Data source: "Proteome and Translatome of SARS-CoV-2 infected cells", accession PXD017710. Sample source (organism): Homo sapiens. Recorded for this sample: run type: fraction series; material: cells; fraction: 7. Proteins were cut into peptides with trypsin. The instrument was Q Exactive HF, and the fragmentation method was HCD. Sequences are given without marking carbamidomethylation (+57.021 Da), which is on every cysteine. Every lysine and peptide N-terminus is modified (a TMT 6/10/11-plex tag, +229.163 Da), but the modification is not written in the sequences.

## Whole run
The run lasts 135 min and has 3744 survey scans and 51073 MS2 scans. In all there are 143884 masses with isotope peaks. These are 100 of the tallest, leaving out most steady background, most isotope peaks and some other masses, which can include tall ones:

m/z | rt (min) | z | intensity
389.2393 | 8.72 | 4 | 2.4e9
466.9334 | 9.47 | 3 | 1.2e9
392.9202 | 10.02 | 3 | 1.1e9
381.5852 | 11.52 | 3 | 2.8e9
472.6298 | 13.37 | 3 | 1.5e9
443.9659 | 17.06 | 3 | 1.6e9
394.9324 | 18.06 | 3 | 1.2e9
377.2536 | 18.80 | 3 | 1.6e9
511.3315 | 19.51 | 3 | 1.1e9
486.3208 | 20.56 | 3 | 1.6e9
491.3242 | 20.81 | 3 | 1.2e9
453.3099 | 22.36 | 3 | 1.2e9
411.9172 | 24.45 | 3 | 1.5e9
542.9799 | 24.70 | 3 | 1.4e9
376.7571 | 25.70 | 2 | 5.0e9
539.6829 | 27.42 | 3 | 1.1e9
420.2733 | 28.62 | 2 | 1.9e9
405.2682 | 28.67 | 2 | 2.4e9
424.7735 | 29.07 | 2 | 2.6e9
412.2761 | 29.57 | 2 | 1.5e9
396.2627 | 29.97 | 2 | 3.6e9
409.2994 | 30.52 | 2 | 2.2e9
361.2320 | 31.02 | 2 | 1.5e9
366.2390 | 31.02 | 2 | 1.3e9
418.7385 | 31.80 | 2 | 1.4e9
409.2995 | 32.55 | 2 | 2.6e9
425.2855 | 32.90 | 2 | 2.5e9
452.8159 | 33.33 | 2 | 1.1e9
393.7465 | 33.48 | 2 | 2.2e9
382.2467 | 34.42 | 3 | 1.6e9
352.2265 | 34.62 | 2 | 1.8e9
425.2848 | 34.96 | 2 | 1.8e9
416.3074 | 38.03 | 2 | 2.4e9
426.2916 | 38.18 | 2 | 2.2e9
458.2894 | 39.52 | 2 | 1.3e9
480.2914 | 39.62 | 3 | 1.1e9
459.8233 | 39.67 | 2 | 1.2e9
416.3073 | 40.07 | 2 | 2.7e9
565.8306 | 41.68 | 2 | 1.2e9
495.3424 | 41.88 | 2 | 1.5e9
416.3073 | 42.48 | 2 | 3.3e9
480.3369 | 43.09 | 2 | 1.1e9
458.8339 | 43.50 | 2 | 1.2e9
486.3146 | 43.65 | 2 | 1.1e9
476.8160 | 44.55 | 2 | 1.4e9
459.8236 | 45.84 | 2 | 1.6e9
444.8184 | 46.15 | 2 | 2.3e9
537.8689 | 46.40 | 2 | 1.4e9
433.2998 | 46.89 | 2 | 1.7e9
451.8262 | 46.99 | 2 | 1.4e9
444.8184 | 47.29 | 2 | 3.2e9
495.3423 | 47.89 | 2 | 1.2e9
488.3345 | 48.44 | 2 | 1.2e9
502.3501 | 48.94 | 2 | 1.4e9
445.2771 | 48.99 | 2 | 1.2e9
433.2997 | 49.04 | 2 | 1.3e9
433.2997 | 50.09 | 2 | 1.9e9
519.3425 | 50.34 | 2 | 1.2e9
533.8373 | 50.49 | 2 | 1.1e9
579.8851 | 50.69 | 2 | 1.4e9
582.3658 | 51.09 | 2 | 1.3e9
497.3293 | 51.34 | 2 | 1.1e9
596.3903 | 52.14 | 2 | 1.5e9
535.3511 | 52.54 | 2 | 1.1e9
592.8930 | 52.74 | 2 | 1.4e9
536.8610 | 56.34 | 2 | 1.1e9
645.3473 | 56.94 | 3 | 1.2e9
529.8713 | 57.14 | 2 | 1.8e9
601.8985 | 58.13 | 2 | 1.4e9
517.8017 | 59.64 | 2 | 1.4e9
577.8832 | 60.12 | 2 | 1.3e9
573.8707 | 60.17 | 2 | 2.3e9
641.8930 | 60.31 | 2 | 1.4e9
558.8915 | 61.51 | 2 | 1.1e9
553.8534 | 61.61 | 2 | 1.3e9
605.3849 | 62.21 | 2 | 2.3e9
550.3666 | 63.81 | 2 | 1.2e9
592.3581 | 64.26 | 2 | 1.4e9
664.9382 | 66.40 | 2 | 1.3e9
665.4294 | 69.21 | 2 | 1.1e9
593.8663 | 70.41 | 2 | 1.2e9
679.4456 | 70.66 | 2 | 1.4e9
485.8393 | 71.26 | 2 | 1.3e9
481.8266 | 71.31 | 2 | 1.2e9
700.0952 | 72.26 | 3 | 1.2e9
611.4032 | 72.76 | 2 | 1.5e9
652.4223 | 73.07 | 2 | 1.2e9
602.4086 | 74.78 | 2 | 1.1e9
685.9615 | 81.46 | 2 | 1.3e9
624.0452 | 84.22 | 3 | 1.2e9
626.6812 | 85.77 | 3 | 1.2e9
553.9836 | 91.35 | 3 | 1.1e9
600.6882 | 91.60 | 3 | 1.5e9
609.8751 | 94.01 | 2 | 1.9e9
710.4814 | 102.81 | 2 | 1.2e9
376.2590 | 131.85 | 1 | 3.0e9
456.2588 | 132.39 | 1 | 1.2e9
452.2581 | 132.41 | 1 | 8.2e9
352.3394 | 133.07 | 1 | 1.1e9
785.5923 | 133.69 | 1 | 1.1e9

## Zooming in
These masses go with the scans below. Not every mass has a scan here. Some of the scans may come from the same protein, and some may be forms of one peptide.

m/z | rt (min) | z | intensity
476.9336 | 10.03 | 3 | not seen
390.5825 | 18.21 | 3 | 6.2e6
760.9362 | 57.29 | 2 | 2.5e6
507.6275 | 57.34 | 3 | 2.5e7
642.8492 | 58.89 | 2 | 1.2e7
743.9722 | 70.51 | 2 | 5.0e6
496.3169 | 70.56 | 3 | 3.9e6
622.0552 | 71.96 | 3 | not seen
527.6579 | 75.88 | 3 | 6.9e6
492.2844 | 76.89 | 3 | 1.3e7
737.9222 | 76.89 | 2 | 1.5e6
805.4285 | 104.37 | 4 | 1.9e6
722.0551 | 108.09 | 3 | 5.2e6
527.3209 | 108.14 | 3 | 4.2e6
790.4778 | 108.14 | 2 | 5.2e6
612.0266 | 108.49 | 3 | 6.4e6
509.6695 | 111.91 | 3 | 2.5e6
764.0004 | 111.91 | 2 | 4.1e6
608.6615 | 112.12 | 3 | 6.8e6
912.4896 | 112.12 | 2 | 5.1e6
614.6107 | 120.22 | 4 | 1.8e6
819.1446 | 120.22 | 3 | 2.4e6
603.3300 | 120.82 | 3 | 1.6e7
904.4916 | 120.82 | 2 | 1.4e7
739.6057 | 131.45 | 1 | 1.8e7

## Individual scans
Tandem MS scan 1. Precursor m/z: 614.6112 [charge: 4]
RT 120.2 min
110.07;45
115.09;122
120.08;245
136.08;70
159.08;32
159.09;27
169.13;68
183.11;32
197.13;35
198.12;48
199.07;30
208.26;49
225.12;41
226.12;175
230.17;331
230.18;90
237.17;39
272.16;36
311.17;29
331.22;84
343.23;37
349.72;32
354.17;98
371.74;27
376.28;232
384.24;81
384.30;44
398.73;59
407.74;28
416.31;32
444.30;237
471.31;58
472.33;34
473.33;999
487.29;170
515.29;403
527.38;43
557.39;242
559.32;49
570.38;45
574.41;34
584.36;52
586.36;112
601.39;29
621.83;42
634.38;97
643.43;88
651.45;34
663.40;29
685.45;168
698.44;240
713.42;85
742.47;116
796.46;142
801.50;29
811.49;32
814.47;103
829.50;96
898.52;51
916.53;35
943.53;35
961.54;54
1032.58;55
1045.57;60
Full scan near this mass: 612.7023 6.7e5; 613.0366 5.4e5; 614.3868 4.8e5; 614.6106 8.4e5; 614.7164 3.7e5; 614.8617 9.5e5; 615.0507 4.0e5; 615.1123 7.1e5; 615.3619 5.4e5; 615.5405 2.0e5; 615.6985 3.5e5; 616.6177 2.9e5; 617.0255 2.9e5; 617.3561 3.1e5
Annotation: 159.08 internal-GT; 198.12 internal-PQ-CO; 226.12 internal-PQ; 230.17 cleaved tag; 237.17 y(2)++; 272.16 internal-TGL; 331.22 b(1)+; 349.72 y(4)++; 376.28 y(1)+; 416.31 a(2)+; 444.30 b(2)+; 473.33 y(2)+; 557.39 b(3)+; 584.36 y(3)-NH3+; 601.39 y(3)+; 685.45 b(4)+; 698.44 y(4)+; 742.47 b(5)+; 801.50 a(6)+; 811.49 b(6)-H2O+; 829.50 b(6)+; 898.52 b(7)-H2O+; 916.53 b(7)+; 1045.57 b(8)+
Likeliest peptide: TILQGSSEGTGLSALLPQPK (confidence 99%)
Source protein: Proline-rich protein PRCC (PRCC, Q92733)

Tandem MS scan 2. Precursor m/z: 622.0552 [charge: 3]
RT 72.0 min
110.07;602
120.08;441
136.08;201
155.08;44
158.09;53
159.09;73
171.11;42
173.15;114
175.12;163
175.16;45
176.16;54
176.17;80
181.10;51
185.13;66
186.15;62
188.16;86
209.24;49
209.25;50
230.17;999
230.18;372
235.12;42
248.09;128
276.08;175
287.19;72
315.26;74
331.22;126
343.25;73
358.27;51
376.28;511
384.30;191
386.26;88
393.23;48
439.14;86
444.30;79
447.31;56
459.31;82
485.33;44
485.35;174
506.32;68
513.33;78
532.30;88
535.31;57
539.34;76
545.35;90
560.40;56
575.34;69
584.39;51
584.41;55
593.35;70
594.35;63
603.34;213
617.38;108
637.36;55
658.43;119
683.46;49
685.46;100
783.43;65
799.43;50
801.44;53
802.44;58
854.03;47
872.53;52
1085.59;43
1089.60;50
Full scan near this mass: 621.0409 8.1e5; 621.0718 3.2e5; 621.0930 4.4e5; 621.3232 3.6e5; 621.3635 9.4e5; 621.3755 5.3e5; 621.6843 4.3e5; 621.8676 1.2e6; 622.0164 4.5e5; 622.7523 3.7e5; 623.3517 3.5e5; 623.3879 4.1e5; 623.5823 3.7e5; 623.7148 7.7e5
Annotation: no assignments
Likeliest peptide: unknown

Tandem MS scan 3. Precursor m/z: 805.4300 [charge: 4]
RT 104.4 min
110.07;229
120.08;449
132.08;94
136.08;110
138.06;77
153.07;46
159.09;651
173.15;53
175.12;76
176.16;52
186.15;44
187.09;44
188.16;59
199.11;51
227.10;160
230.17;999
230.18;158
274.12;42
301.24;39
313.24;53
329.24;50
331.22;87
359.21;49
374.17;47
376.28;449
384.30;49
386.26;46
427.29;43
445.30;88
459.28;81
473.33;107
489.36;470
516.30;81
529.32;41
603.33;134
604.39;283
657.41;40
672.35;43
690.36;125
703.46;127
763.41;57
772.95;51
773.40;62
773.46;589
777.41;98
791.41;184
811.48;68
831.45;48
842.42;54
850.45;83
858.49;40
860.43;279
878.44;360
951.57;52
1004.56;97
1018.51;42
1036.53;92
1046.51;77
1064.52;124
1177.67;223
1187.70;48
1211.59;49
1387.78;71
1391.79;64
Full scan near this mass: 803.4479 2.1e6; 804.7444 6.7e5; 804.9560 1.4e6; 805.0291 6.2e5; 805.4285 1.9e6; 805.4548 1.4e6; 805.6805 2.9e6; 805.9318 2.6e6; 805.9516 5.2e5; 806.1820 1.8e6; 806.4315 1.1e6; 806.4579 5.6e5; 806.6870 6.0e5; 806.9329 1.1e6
Annotation: 120.08 F immonium; 159.09 W immonium; 199.11 internal-PE-CO; 227.10 internal-PE; 230.17 cleaved tag; 274.12 internal-SW; 331.22 b(1)+; 374.17 internal-PEF; 376.28 y(1)+; 427.29 internal-SK-H2O; 445.30 internal-SK; 459.28 b(2)+; 489.36 y(2)+; 516.30 b(3)+; 603.33 b(4)+; 604.39 y(3)+; 672.35 b(5)-H2O+; 690.36 b(5)+; 703.46 y(4)+; 763.41 a(6)+; 773.40 b(6)-H2O+; 791.41 b(6)+; 811.48 y(10)++; 850.45 a(7)+; 860.43 b(7)-H2O+; 878.44 b(7)+; 951.57 y(6)+; 1004.56 y(14)++; 1036.53 a(8)+; 1046.51 b(8)-H2O+; 1064.52 b(8)+; 1177.67 y(8)+; 1211.59 b(9)+
Likeliest peptide: TQGSSTSWFGSNQSKPEFTVDLK (confidence 99%)
Source protein: Rho GTPase-activating protein 12 (ARHGAP12, Q8IWW6)

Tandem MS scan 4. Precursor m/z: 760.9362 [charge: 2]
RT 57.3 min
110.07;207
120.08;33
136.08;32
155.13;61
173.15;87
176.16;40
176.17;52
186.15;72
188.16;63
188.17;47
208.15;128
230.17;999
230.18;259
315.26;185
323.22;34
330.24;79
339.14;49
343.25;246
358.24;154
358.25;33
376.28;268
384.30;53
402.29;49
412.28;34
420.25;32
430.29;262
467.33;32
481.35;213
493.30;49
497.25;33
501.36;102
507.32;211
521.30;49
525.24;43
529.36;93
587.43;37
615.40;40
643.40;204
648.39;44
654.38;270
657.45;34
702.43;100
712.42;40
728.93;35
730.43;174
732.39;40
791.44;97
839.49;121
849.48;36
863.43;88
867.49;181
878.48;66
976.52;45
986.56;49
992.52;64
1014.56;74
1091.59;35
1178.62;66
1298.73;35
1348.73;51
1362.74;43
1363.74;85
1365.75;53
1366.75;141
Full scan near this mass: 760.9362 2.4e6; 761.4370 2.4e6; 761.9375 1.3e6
Annotation: 110.07 H immonium; 120.08 F immonium; 230.17 cleaved tag; 315.26 a(1)+; 339.14 internal-NSH; 343.25 b(1)+; 376.28 y(1)+; 402.29 a(2)+; 412.28 b(2)-H2O+; 430.29 b(2)+; 501.36 a(3)+; 507.32 y(2)+; 529.36 b(3)+; 615.40 a(4)+; 643.40 b(4)+; 654.38 y(3)+; 702.43 a(5)+; 712.42 b(5)-H2O+; 730.43 b(5)+; 791.44 y(4)+; 839.49 a(6)+; 849.48 b(6)-H2O+; 867.49 b(6)+; 878.48 y(5)+; 986.56 a(7)+; 992.52 y(6)+; 1014.56 b(7)+; 1091.59 y(7)+; 1178.62 y(8)+
Likeliest peptide: LSVNSHFMK (confidence 99%)
Source protein: Acyl carrier protein, mitochondrial (NDUFAB1, O14561)

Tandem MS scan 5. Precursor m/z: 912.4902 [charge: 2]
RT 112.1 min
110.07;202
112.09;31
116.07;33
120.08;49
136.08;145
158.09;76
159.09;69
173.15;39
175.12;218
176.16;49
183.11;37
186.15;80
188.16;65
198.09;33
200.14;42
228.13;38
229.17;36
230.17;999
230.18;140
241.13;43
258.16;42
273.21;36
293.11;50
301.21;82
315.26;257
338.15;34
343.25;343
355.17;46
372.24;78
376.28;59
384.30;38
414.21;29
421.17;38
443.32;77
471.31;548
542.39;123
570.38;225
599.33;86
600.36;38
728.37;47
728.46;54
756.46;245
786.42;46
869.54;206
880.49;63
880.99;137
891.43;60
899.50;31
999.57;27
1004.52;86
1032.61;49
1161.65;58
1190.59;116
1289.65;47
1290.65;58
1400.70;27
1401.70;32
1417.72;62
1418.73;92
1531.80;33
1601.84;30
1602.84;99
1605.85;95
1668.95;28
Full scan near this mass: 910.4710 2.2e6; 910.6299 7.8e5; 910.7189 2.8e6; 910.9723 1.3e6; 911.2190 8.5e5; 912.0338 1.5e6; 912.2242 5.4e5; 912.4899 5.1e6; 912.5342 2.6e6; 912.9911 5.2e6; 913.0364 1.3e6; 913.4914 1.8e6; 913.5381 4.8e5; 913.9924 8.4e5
Annotation: 112.09 R-NH3 immonium; 136.08 Y immonium; 158.09 y(1)-NH3+; 159.09 W immonium; 175.12 y(1)+; 200.14 internal-QV-CO; 228.13 internal-QV; 230.17 cleaved tag; 258.16 y(2)-CH4SO+; 293.11 internal-YE; 315.26 a(1)+; 343.25 b(1)+; 414.21 internal-QVW; 421.17 internal-YEQ; 443.32 a(2)+; 471.31 b(2)+; 542.39 a(3)+; 570.38 b(3)+; 599.33 y(5)-CH4SO+; 728.37 y(6)-CH4SO+; 728.46 a(4)+; 756.46 b(4)+; 869.54 b(5)+; 880.49 precursor-CH4SO++; 891.43 y(7)-CH4SO+; 1004.52 y(8)-CH4SO+; 1032.61 b(6)+; 1161.65 b(7)+; 1190.59 y(9)-CH4SO+; 1417.72 y(11)-CH4SO+; 1418.73 y(11)-CH4SO+ 13C
Likeliest peptide: IQVWLYEQVNM(+15.99)R (confidence 99%)
Source protein: Small nuclear ribonucleoprotein E (SNRPE, P62304)

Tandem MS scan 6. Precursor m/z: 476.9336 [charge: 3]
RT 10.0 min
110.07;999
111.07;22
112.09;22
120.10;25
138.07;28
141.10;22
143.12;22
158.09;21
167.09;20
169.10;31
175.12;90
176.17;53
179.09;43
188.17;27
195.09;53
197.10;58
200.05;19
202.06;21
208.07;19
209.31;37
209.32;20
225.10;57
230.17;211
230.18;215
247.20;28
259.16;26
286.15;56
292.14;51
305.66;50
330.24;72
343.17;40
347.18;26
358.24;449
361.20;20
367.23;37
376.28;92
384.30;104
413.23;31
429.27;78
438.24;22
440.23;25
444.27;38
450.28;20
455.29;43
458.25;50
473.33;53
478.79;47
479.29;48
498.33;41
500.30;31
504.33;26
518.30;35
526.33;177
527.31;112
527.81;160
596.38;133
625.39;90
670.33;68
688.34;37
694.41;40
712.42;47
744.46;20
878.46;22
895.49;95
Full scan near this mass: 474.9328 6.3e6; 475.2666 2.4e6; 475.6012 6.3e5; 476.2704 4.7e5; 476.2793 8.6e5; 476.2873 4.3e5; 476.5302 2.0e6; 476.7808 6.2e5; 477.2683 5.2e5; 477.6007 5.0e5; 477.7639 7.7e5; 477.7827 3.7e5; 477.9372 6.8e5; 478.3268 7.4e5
Annotation: 110.07 H immonium; 230.17 cleaved tag; 305.66 b(3)++; 347.18 b(4)-H2O++; 367.23 b(1)+; 376.28 y(1)+; 473.33 y(2)+
Likeliest peptide: HQDTASSPK (confidence 85%)
Source protein: Rho GTPase-activating protein 12 (ARHGAP12, Q8IWW6)

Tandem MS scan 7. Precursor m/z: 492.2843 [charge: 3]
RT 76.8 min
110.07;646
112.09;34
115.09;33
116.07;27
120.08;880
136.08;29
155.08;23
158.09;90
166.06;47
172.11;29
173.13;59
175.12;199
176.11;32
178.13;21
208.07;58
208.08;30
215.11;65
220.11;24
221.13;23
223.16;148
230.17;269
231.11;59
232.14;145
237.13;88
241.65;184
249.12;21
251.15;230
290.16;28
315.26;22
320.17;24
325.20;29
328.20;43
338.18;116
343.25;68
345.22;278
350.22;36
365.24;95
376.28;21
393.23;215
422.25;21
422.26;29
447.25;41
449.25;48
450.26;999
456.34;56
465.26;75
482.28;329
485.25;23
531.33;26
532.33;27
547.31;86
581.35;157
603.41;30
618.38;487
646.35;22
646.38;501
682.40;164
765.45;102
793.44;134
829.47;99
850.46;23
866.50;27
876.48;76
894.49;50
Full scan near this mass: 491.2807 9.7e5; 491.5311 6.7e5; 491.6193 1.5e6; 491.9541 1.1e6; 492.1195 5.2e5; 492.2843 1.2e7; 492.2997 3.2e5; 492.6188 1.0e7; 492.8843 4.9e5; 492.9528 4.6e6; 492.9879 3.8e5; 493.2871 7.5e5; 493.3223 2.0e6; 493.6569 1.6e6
Annotation: 110.07 H immonium; 112.09 R-NH3 immonium; 120.08 F immonium; 136.08 Y immonium; 155.08 internal-GP; 158.09 y(1)-NH3+; 175.12 y(1)+; 215.11 y(2)-NH3+; 221.13 internal-FT-CO; 223.16 internal-HL-CO; 230.17 cleaved tag; 231.11 internal-FT-H2O; 232.14 y(2)+; 237.13 internal-VH; 241.65 y(4)++; 249.12 internal-FT; 251.15 internal-HL; 320.17 internal-TVH-H2O; 328.20 y(3)-NH3+; 338.18 internal-TVH; 345.22 y(3)+; 350.22 internal-VHL; 365.24 a(1)+; 393.23 b(1)+; 422.26 a(2)+; 450.26 b(2)+; 465.26 y(4)-NH3+; 482.28 y(4)+; 485.25 internal-FTVH; 547.31 b(3)+; 581.35 y(5)+; 618.38 a(4)+; 646.38 b(4)+; 682.40 y(6)+; 765.45 a(5)+; 793.44 b(5)+; 829.47 y(7)+; 866.50 a(6)+; 876.48 b(6)-H2O+; 894.49 b(6)+
Likeliest peptide: YGPVFTVHLGR (confidence 99%)
Source protein: Cytochrome P450 2W1 (CYP2W1, Q8TAV3)

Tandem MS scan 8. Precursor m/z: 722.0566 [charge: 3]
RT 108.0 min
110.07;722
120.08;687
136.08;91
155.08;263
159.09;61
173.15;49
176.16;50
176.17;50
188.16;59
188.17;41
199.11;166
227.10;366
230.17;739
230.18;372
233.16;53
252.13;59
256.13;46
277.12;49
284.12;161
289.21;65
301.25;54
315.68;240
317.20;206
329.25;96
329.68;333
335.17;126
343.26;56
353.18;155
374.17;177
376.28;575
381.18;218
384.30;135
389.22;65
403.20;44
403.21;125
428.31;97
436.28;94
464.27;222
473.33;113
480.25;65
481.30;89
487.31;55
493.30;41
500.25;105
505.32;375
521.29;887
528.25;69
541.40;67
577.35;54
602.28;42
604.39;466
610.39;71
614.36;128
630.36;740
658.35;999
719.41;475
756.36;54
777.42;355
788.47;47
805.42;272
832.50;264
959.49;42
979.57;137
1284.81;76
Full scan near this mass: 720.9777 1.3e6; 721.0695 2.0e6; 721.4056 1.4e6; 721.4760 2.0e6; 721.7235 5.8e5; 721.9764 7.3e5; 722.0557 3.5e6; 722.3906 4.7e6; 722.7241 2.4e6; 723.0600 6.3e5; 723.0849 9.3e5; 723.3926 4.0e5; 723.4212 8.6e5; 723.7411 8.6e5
Annotation: 110.07 H immonium; 120.08 F immonium; 155.08 internal-PG; 199.11 internal-PE-CO; 227.10 internal-PE; 230.17 cleaved tag; 252.13 internal-PGP; 277.12 internal-EF; 284.12 internal-GPE; 289.21 a(1)+; 317.20 b(1)+; 329.68 b(4)++; 374.17 internal-PEF; 376.28 y(1)+; 381.18 internal-PGPE; 403.21 b(5)++; 436.28 a(2)+; 464.27 b(2)+; 480.25 b(7)++; 487.31 y(2)-H2O+; 493.30 a(3)+; 505.32 y(2)+; 521.29 b(3)+; 528.25 internal-PGPEF; 602.28 internal-PEFLD; 604.39 y(3)+; 630.36 a(4)+; 658.35 b(4)+; 719.41 y(4)+; 777.42 a(5)+; 805.42 b(5)+; 832.50 y(5)+; 959.49 b(7)+; 979.57 y(6)+
Likeliest peptide: SFGHFPGPEFLDVEK (confidence 99%)
Source protein: Rho GTPase-activating protein 12 (ARHGAP12, Q8IWW6)

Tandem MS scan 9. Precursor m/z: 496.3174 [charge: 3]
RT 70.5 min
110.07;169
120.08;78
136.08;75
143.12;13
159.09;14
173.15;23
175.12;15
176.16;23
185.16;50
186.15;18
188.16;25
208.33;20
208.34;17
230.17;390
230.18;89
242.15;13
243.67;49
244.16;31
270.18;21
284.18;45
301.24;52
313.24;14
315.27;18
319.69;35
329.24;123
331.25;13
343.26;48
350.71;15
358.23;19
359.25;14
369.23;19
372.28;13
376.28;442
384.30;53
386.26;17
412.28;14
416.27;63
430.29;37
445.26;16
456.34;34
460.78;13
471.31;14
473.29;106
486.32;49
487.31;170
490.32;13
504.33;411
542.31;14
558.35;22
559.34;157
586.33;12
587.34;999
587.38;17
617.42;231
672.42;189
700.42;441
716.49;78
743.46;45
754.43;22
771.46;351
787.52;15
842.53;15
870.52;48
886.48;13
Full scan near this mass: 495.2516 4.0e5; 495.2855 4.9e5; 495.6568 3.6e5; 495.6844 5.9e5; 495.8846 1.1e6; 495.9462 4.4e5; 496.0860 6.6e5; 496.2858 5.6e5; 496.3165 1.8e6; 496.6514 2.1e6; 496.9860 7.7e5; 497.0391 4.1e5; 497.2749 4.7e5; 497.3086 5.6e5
Annotation: 230.17 cleaved tag; 242.15 internal-IQ; 244.16 y(2)-NH3++; 301.24 a(1)+; 329.24 b(1)+; 359.25 y(1)-NH3+; 376.28 y(1)+; 416.27 b(2)+; 473.29 b(3)+; 486.32 y(2)-H2O+; 487.31 y(2)-NH3+; 504.33 y(2)+; 559.34 a(4)+; 587.34 b(4)+; 617.42 y(3)+; 672.42 a(5)+; 700.42 b(5)+; 716.49 y(4)+; 743.46 a(6)+; 754.43 b(6)-NH3+; 771.46 b(6)+; 787.52 y(5)+; 842.53 a(7)+; 870.52 b(7)+
Likeliest peptide: VSGNLAVIQK (confidence 99%)
Source protein: Rho GTPase-activating protein 12 (ARHGAP12, Q8IWW6)

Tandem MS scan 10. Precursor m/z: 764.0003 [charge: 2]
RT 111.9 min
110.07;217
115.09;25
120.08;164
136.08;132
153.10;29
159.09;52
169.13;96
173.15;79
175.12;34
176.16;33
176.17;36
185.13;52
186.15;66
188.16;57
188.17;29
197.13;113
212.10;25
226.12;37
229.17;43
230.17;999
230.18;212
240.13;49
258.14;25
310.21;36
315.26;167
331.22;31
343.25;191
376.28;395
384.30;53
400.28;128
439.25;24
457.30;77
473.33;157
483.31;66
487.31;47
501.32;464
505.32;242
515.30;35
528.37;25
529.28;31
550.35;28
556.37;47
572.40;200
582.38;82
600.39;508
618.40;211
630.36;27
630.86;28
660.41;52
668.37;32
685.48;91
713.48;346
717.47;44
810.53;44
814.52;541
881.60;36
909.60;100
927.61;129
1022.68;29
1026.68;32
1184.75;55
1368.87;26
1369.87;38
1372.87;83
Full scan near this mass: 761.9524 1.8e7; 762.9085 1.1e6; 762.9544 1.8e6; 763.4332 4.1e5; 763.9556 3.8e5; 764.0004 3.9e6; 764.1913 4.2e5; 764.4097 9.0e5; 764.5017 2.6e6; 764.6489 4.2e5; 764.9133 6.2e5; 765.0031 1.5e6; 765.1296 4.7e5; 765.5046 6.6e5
Annotation: 169.13 internal-PV-CO; 197.13 internal-PV; 230.17 cleaved tag; 240.13 internal-GTV-H2O; 258.14 internal-GTV; 310.21 internal-VLP; 315.26 a(1)+; 343.25 b(1)+; 376.28 y(1)+; 400.28 b(2)+; 439.25 internal-PVIE; 473.33 a(3)+; 483.31 b(3)-H2O+; 487.31 y(2)-H2O+; 501.32 b(3)+; 505.32 y(2)+; 572.40 a(4)+; 582.38 b(4)-H2O+; 600.39 b(4)+; 618.40 y(3)+; 685.48 a(5)+; 713.48 b(5)+; 717.47 y(4)+; 810.53 b(6)+; 814.52 y(5)+; 881.60 a(7)+; 909.60 b(7)+; 927.61 y(6)+; 1022.68 b(8)+; 1026.68 y(7)+; 1184.75 y(9)+
Likeliest peptide: LGTVLPVIEK (confidence 99%)
Source protein: Small subunit processome component 20 homolog (UTP20, O75691)

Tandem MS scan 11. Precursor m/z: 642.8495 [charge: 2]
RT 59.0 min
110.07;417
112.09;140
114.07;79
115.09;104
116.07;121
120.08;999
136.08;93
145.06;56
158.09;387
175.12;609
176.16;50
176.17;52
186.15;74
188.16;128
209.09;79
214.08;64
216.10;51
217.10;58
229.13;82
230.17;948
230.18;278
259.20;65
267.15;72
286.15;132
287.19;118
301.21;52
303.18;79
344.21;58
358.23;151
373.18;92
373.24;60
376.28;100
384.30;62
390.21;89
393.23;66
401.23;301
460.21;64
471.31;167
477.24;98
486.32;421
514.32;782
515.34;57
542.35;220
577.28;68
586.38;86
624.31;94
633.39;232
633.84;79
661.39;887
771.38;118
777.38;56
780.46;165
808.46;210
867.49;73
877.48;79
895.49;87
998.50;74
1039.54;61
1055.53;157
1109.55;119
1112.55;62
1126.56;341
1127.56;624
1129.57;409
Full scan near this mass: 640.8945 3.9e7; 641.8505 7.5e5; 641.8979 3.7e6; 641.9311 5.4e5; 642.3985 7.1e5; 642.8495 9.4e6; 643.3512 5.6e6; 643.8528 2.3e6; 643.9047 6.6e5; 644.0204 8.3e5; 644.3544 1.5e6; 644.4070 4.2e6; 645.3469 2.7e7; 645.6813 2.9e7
Annotation: 112.09 R-NH3 immonium; 120.08 F immonium; 145.06 internal-SG; 158.09 y(1)-NH3+; 175.12 y(1)+; 216.10 internal-SGA; 229.13 y(2)-NH3+; 230.17 cleaved tag; 259.20 a(1)+; 286.15 y(3)-NH3+; 287.19 b(1)+; 303.18 y(3)+; 344.21 b(2)+; 373.18 y(4)-NH3+; 373.24 a(3)+; 390.21 y(4)+; 401.23 b(3)+; 460.21 y(5)-NH3+; 477.24 y(5)+; 486.32 a(4)+; 514.32 b(4)+; 624.31 y(6)+; 633.39 a(5)+; 633.84 precursor-H2O++; 661.39 b(5)+; 771.38 y(7)+; 780.46 a(6)+; 808.46 b(6)+; 867.49 a(7)+; 877.48 b(7)-H2O+; 895.49 b(7)+; 998.50 y(10)+; 1039.54 b(9)+
Likeliest peptide: GGGIFFSSGAR (confidence 99%)
Source protein: Cytochrome P450 2W1 (CYP2W1, Q8TAV3)

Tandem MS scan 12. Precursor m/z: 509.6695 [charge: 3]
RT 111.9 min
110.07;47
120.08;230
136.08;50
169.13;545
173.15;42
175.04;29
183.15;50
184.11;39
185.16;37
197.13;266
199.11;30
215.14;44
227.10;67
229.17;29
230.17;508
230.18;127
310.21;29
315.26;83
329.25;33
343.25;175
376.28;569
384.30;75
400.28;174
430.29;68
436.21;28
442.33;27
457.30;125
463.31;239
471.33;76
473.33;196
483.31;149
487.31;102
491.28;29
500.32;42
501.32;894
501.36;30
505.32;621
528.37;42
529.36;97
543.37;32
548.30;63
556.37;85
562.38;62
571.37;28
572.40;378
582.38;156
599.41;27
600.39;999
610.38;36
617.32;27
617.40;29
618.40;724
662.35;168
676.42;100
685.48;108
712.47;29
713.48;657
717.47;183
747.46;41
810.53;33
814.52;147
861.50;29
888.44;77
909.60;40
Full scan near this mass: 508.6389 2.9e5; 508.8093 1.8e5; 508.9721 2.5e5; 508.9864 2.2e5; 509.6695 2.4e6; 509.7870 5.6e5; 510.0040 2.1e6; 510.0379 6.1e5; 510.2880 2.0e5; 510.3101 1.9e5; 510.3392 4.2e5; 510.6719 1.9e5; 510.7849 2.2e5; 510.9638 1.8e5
The same neutral mass as scan 10, in a different charge state and at about the same time. Recurring here: that scan's b(5)+, b(6)+, b(7)+, y(1)+, y(2)+, y(3)+, y(4)+ and y(5)+.
Annotation: 169.13 internal-PV-CO; 197.13 internal-PV; 230.17 cleaved tag; 310.21 internal-VLP; 315.26 a(1)+; 343.25 b(1)+; 376.28 y(1)+; 400.28 b(2)+; 473.33 a(3)+; 483.31 b(3)-H2O+; 487.31 y(2)-H2O+; 501.32 b(3)+; 505.32 y(2)+; 572.40 a(4)+; 582.38 b(4)-H2O+; 600.39 b(4)+; 618.40 y(3)+; 685.48 a(5)+; 713.48 b(5)+; 717.47 y(4)+; 810.53 b(6)+; 814.52 y(5)+; 909.60 b(7)+
Likeliest peptide: LGTVLPVIEK (confidence 99%)
Source protein: Small subunit processome component 20 homolog (UTP20, O75691)

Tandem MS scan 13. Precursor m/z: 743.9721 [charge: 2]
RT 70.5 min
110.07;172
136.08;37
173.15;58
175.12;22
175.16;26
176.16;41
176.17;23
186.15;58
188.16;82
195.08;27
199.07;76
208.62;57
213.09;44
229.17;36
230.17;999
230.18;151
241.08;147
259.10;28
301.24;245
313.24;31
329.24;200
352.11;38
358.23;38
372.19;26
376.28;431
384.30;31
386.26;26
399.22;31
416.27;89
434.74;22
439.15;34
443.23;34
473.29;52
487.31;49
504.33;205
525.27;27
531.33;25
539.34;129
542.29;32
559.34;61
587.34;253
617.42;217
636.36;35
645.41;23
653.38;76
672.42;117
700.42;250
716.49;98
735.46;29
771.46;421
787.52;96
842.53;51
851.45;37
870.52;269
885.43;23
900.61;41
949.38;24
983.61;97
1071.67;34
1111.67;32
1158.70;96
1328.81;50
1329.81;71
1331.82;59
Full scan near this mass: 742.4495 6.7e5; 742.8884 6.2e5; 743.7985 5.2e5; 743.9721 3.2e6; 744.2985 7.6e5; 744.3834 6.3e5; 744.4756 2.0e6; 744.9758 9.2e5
Same neutral mass as scan 9, in a different charge state and at about the same time. Recurring here: scan 9's b(5)+, b(6)+, b(7)+, y(1)+, y(2)+, y(3)+, y(4)+ and y(5)+.
Annotation: 230.17 cleaved tag; 259.10 internal-SGN; 301.24 a(1)+; 329.24 b(1)+; 372.19 internal-SGNL; 376.28 y(1)+; 416.27 b(2)+; 473.29 b(3)+; 487.31 y(2)-NH3+; 504.33 y(2)+; 559.34 a(4)+; 587.34 b(4)+; 617.42 y(3)+; 672.42 a(5)+; 700.42 b(5)+; 716.49 y(4)+; 735.46 precursor-NH3++; 771.46 b(6)+; 787.52 y(5)+; 842.53 a(7)+; 870.52 b(7)+; 900.61 y(6)+; 983.61 b(8)+; 1071.67 y(8)+; 1111.67 b(9)+; 1158.70 y(9)+
Likeliest peptide: VSGNLAVIQK (confidence 99%)
Source protein: Rho GTPase-activating protein 12 (ARHGAP12, Q8IWW6)

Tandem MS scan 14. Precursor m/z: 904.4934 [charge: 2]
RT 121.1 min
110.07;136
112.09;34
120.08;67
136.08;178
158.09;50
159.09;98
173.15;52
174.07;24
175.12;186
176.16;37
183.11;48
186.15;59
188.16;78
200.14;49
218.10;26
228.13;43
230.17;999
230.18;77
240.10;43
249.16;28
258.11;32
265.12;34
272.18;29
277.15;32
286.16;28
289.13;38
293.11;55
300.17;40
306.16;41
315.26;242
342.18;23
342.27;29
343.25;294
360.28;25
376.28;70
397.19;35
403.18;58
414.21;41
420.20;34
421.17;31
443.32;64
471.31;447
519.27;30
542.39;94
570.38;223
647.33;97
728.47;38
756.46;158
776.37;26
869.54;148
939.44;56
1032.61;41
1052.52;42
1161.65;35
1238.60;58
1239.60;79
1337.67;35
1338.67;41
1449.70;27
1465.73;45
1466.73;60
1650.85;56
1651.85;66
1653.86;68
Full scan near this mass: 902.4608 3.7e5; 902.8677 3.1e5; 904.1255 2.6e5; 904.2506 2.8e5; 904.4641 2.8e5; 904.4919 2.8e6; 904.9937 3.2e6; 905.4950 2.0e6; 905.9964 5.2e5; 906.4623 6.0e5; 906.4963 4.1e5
Compared with scan 5, this peptide measures about 15.99 Da lighter. The peaks in common include that scan's b(1)+, b(2)+, b(3)+, b(4)+, b(5)+, b(6)+, b(7)+ and y(1)+.
Annotation: 112.09 R-NH3 immonium; 136.08 Y immonium; 158.09 y(1)-NH3+; 159.09 W immonium; 175.12 y(1)+; 200.14 internal-QV-CO; 228.13 internal-QV; 230.17 cleaved tag; 240.10 internal-EQ-H2O; 249.16 internal-LY-CO; 258.11 internal-EQ; 265.12 internal-YE-CO; 272.18 internal-WL-CO; 277.15 internal-LY; 286.16 internal-VW; 289.13 y(2)-NH3+; 293.11 internal-YE; 300.17 internal-WL; 306.16 y(2)+; 315.26 a(1)+; 342.18 internal-QVN; 343.25 b(1)+; 403.18 y(3)-NH3+; 414.21 internal-QVW; 420.20 y(3)+; 421.17 internal-YEQ; 443.32 a(2)+; 471.31 b(2)+; 519.27 y(4)+; 542.39 a(3)+; 570.38 b(3)+; 647.33 y(5)+; 728.47 a(4)+; 756.46 b(4)+; 776.37 y(6)+; 869.54 b(5)+; 939.44 y(7)+; 1032.61 b(6)+; 1052.52 y(8)+; 1161.65 b(7)+; 1238.60 y(9)+; 1239.60 y(9)+ 13C; 1337.67 y(10)+; 1338.67 y(10)+ 13C; 1465.73 y(11)+; 1466.73 y(11)+ 13C
Likeliest peptide: IQVWLYEQVNMR (confidence 99%)
Source protein: Small nuclear ribonucleoprotein E (SNRPE, P62304)

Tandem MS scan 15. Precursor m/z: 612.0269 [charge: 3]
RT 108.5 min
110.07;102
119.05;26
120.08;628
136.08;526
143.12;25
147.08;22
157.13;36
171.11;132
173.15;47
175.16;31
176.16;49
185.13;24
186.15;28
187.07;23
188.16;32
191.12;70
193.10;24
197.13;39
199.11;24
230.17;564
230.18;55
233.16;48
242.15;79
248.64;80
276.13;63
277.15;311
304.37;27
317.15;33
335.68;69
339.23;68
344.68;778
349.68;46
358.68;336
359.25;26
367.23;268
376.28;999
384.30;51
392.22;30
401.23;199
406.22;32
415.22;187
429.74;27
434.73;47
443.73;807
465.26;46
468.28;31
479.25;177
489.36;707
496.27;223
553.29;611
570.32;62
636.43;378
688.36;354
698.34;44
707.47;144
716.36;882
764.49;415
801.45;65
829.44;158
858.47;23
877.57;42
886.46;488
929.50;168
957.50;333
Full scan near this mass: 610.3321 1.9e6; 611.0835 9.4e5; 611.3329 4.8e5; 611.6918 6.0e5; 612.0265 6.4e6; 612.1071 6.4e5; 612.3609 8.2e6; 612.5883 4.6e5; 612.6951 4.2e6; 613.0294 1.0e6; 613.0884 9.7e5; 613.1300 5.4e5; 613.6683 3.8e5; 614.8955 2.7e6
Annotation: 110.07 H immonium; 120.08 F immonium; 136.08 Y immonium; 143.12 internal-LG-CO; 157.13 internal-AI-CO; 171.11 internal-LG; 185.13 internal-AI; 187.07 internal-EG; 230.17 cleaved tag; 242.15 internal-LGA; 248.64 b(2)++; 276.13 internal-GAF; 277.15 b(3)++; 339.23 a(1)+; 349.68 b(4)-H2O++; 358.68 b(4)++; 359.25 y(1)-NH3+; 367.23 b(1)+; 376.28 y(1)+; 406.22 b(5)-H2O++; 415.22 b(5)++; 434.73 b(6)-H2O++; 443.73 b(6)++; 468.28 a(2)+; 479.25 b(7)++; 489.36 y(2)+; 496.27 b(2)+; 553.29 b(3)+; 636.43 y(3)+; 688.36 a(4)+; 698.34 b(4)-H2O+; 707.47 y(4)+; 716.36 b(4)+; 764.49 y(5)+; 801.45 a(5)+; 829.44 b(5)+; 858.47 a(6)+; 877.57 y(6)+; 886.46 b(6)+; 929.50 a(7)+; 957.50 b(7)+
Likeliest peptide: HEGYLGAIGAFLK (confidence 99%)
Source protein: 4'-phosphopantetheine phosphatase (PANK4, Q9NVE7)

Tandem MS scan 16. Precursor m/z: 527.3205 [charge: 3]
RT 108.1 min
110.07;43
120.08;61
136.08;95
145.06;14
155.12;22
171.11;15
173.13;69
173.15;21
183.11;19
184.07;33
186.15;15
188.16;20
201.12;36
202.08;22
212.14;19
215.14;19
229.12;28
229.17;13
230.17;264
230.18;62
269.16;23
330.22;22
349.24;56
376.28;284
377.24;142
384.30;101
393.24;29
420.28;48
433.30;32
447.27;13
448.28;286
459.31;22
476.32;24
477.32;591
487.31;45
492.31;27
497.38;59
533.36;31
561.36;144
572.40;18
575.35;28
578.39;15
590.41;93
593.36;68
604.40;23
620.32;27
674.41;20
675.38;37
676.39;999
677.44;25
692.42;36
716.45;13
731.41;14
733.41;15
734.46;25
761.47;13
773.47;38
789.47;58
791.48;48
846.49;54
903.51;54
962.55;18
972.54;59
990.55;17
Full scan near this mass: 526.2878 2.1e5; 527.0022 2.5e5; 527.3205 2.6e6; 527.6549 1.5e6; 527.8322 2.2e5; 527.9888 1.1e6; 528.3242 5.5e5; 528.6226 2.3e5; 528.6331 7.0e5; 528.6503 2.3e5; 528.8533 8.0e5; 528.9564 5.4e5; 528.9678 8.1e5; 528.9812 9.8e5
Annotation: 120.08 F immonium; 145.06 internal-GS; 171.11 internal-IG; 173.13 internal-SL-CO; 183.11 internal-SL-H2O; 184.07 internal-GGS-H2O; 201.12 internal-SL; 202.08 internal-GGS; 215.14 internal-LT; 229.12 internal-ID; 230.17 cleaved tag; 330.22 y(4)-H2O++; 349.24 a(1)+; 376.28 y(1)+; 377.24 b(1)+; 420.28 a(2)+; 448.28 b(2)+; 459.31 y(2)-H2O+; 477.32 y(2)+; 533.36 a(3)+; 561.36 b(3)+; 572.40 y(3)-H2O+; 590.41 y(3)+; 593.36 y(10)-H2O++; 676.39 b(4)+; 677.44 y(4)+; 716.45 y(5)-H2O+; 734.46 y(5)+; 761.47 a(5)+; 773.47 y(6)-H2O+; 789.47 b(5)+; 791.48 y(6)+; 846.49 b(6)+; 903.51 b(7)+; 962.55 a(8)+; 972.54 b(8)-H2O+; 990.55 b(8)+
Likeliest peptide: FAIDIGGSLTK (confidence 99%)
Source protein: 4'-phosphopantetheine phosphatase (PANK4, Q9NVE7)

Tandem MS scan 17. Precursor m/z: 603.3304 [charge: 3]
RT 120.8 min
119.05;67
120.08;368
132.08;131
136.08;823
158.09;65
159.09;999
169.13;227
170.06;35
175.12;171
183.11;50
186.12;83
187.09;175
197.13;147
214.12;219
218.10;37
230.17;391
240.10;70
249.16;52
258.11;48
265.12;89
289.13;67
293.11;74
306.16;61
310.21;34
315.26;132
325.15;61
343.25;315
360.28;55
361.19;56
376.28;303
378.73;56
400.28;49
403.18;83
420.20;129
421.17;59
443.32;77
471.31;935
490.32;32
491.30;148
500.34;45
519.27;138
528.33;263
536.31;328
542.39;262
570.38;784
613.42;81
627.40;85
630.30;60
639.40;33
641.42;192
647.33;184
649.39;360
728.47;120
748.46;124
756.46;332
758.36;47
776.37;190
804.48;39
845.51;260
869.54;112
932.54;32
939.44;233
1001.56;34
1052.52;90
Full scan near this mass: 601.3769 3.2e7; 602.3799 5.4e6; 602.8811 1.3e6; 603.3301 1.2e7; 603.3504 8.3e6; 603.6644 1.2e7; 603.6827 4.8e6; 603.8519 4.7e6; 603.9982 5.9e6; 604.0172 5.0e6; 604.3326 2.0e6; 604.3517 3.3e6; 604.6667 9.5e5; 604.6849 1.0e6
The same neutral mass as scan 14, in a different charge state and at about the same time. The peaks in common include scan 14's y(1)+, y(2)+, y(3)+, y(4)+, y(5)+, y(6)+, y(7)+ and y(8)+.
Annotation: 136.08 Y immonium; 158.09 y(1)-NH3+; 159.09 W immonium; 175.12 y(1)+; 186.12 internal-VN-CO; 214.12 internal-VN; 230.17 cleaved tag; 240.10 internal-EQ-H2O; 258.11 internal-EQ; 265.12 internal-YE-CO; 289.13 y(2)-NH3+; 293.11 internal-YE; 306.16 y(2)+; 315.26 a(1)+; 343.25 b(1)+; 403.18 y(3)-NH3+; 420.20 y(3)+; 421.17 internal-YEQ; 443.32 a(2)+; 471.31 b(2)+; 519.27 y(4)+; 542.39 a(3)+; 570.38 b(3)+; 630.30 y(5)-NH3+; 647.33 y(5)+; 728.47 a(4)+; 756.46 b(4)+; 758.36 y(6)-H2O+; 776.37 y(6)+; 869.54 b(5)+; 939.44 y(7)+; 1052.52 y(8)+
Likeliest peptide: IQVWLYEQVNMR (confidence 99%)
Source protein: Small nuclear ribonucleoprotein E (SNRPE, P62304)

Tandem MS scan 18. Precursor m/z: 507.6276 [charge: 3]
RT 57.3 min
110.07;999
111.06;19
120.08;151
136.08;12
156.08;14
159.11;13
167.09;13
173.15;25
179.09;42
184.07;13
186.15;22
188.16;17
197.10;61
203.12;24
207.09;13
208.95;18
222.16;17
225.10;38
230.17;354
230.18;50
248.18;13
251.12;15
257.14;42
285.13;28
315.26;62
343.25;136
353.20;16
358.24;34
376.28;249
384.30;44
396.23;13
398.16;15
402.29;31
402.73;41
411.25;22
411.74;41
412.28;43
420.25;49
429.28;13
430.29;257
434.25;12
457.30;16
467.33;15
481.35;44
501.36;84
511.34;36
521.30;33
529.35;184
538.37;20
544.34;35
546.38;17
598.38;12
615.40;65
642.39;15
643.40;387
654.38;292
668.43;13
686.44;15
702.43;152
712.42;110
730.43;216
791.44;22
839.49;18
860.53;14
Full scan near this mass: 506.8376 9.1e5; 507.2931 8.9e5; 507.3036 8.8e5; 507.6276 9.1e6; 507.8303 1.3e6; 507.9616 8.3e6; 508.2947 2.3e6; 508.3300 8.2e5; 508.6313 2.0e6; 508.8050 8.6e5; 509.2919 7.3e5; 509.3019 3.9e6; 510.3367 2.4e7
The same neutral mass as scan 4, in a different charge state and at about the same time. Shared peaks include that scan's b(1)+, b(2)+, b(3)+, b(4)+, b(5)+, y(1)+, y(3)+ and y(4)+.
Annotation: 110.07 H immonium; 120.08 F immonium; 197.10 internal-SH-CO; 207.09 internal-SH-H2O; 225.10 internal-SH; 230.17 cleaved tag; 257.14 internal-HF-CO; 285.13 internal-HF; 315.26 a(1)+; 343.25 b(1)+; 376.28 y(1)+; 396.23 y(4)++; 402.29 a(2)+; 412.28 b(2)-H2O+; 430.29 b(2)+; 434.25 b(6)++; 501.36 a(3)+; 511.34 b(3)-H2O+; 529.35 b(3)+; 615.40 a(4)+; 643.40 b(4)+; 654.38 y(3)+; 702.43 a(5)+; 712.42 b(5)-H2O+; 730.43 b(5)+; 791.44 y(4)+
Likeliest peptide: LSVNSHFMK (confidence 99%)
Source protein: Acyl carrier protein, mitochondrial (NDUFAB1, O14561)

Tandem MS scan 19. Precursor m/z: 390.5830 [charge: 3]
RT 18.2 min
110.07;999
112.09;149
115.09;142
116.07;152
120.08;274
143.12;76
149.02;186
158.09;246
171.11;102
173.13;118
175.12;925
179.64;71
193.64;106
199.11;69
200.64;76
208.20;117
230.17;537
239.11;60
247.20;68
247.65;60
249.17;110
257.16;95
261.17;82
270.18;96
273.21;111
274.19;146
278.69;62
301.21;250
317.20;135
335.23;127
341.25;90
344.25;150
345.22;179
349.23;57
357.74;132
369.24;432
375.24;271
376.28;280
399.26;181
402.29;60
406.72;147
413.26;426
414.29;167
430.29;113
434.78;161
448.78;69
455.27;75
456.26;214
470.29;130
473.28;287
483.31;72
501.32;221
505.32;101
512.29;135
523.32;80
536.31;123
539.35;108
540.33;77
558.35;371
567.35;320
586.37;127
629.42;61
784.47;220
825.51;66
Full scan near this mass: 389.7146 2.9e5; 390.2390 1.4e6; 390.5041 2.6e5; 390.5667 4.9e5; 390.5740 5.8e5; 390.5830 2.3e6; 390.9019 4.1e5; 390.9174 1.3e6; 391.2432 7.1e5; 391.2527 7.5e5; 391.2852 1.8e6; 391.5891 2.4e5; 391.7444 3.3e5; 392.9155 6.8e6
Annotation: 112.09 R-NH3 immonium; 158.09 y(1)-NH3+; 175.12 y(1)+; 193.64 b(1)++; 230.17 cleaved tag; 257.16 y(2)-NH3+; 274.19 y(2)+; 345.22 y(3)+; 349.23 b(4)++; 413.26 b(5)++; 448.78 b(6)++; 455.27 y(4)-H2O+; 456.26 y(4)-NH3+; 473.28 y(4)+; 567.35 b(3)-NH3+; 586.37 y(5)+; 784.47 y(7)+; 825.51 b(5)+
Likeliest peptide: RPTLQAVR (confidence 99%)
Source protein: Rho GTPase-activating protein 12 (ARHGAP12, Q8IWW6)

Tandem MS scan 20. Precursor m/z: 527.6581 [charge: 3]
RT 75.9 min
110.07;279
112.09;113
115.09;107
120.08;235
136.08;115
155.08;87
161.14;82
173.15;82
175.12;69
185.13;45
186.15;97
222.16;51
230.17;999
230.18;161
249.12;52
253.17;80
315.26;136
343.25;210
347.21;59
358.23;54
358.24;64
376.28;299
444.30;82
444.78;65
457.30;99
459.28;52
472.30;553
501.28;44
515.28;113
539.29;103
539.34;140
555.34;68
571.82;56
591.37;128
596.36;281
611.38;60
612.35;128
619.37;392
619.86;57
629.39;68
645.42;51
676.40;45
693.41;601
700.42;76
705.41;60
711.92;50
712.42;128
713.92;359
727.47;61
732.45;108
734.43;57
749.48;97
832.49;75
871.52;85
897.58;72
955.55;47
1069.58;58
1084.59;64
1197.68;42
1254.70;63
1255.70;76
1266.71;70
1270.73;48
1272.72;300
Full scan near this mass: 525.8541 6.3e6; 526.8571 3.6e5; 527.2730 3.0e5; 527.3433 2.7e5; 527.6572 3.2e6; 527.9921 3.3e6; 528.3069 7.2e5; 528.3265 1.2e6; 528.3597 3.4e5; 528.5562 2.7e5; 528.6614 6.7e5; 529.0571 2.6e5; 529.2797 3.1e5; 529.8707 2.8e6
Annotation: 112.09 R-NH3 immonium; 120.08 F immonium; 136.08 Y immonium; 155.08 internal-PG; 230.17 cleaved tag; 315.26 a(1)+; 343.25 b(1)+; 347.21 y(4)++; 376.28 y(1)+; 444.30 a(2)+; 444.78 b(5)++; 472.30 b(2)+; 539.34 y(2)+; 555.34 y(7)++; 591.37 a(3)+; 596.36 y(3)+; 619.37 b(3)+; 619.86 y(8)++; 693.41 y(4)+; 732.45 b(4)+; 832.49 y(5)-NH3+; 871.52 b(5)-NH3+
Likeliest peptide: IEFLRPGYK (confidence 99%)
Source protein: Small subunit processome component 20 homolog (UTP20, O75691)

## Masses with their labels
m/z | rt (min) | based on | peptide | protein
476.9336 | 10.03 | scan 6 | HQDTASSPK | ARHGAP12
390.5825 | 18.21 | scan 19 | RPTLQAVR | ARHGAP12
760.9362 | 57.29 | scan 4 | LSVNSHFMK | NDUFAB1
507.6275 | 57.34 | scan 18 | LSVNSHFMK | NDUFAB1
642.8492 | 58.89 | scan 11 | GGGIFFSSGAR | CYP2W1
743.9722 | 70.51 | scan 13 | VSGNLAVIQK | ARHGAP12
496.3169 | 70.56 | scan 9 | VSGNLAVIQK | ARHGAP12
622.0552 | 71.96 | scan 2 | unlabelled | -
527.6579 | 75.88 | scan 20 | IEFLRPGYK | UTP20
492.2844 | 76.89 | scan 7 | YGPVFTVHLGR | CYP2W1
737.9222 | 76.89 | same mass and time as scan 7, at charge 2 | YGPVFTVHLGR | CYP2W1
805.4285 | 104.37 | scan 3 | TQGSSTSWFGSNQSKPEFTVDLK | ARHGAP12
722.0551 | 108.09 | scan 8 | SFGHFPGPEFLDVEK | ARHGAP12
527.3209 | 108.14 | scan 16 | FAIDIGGSLTK | PANK4
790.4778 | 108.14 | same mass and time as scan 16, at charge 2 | FAIDIGGSLTK | PANK4
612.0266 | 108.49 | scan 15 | HEGYLGAIGAFLK | PANK4
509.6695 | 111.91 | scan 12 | LGTVLPVIEK | UTP20
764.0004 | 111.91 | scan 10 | LGTVLPVIEK | UTP20
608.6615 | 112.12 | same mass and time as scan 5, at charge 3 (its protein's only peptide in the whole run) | IQVWLYEQVNM(+15.99)R | SNRPE (rests on one peptide)
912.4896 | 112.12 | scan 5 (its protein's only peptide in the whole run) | IQVWLYEQVNM(+15.99)R | SNRPE (rests on one peptide)
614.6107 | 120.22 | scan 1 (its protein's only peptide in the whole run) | TILQGSSEGTGLSALLPQPK | PRCC (rests on one peptide)
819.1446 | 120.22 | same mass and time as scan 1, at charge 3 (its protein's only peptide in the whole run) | TILQGSSEGTGLSALLPQPK | PRCC (rests on one peptide)
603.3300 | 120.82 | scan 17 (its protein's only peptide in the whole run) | IQVWLYEQVNMR | SNRPE (rests on one peptide)
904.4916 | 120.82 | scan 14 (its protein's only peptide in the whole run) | IQVWLYEQVNMR | SNRPE (rests on one peptide)
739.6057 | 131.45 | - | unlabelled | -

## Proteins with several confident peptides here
- Scans 3, 6, 8, 9, 13 and 19: 5 peptides of Rho GTPase-activating protein 12 (ARHGAP12, Q8IWW6). These scans cover residues 176-190, 454-462, 503-525, 637-644 and 693-702 of its 846 residues.
- Scans 7 and 11: 2 peptides of Cytochrome P450 2W1 (CYP2W1, Q8TAV3). These scans cover residues 63-73 and 111-121 of its 490 residues.
- Scans 10, 12 and 20: 2 peptides of Small subunit processome component 20 homolog (UTP20, O75691). These scans cover residues 2403-2412 and 2761-2769 of its 2785 residues.
- Scans 15 and 16: 2 peptides of 4'-phosphopantetheine phosphatase (PANK4, Q9NVE7). These scans cover residues 37-47 and 355-367 of its 773 residues.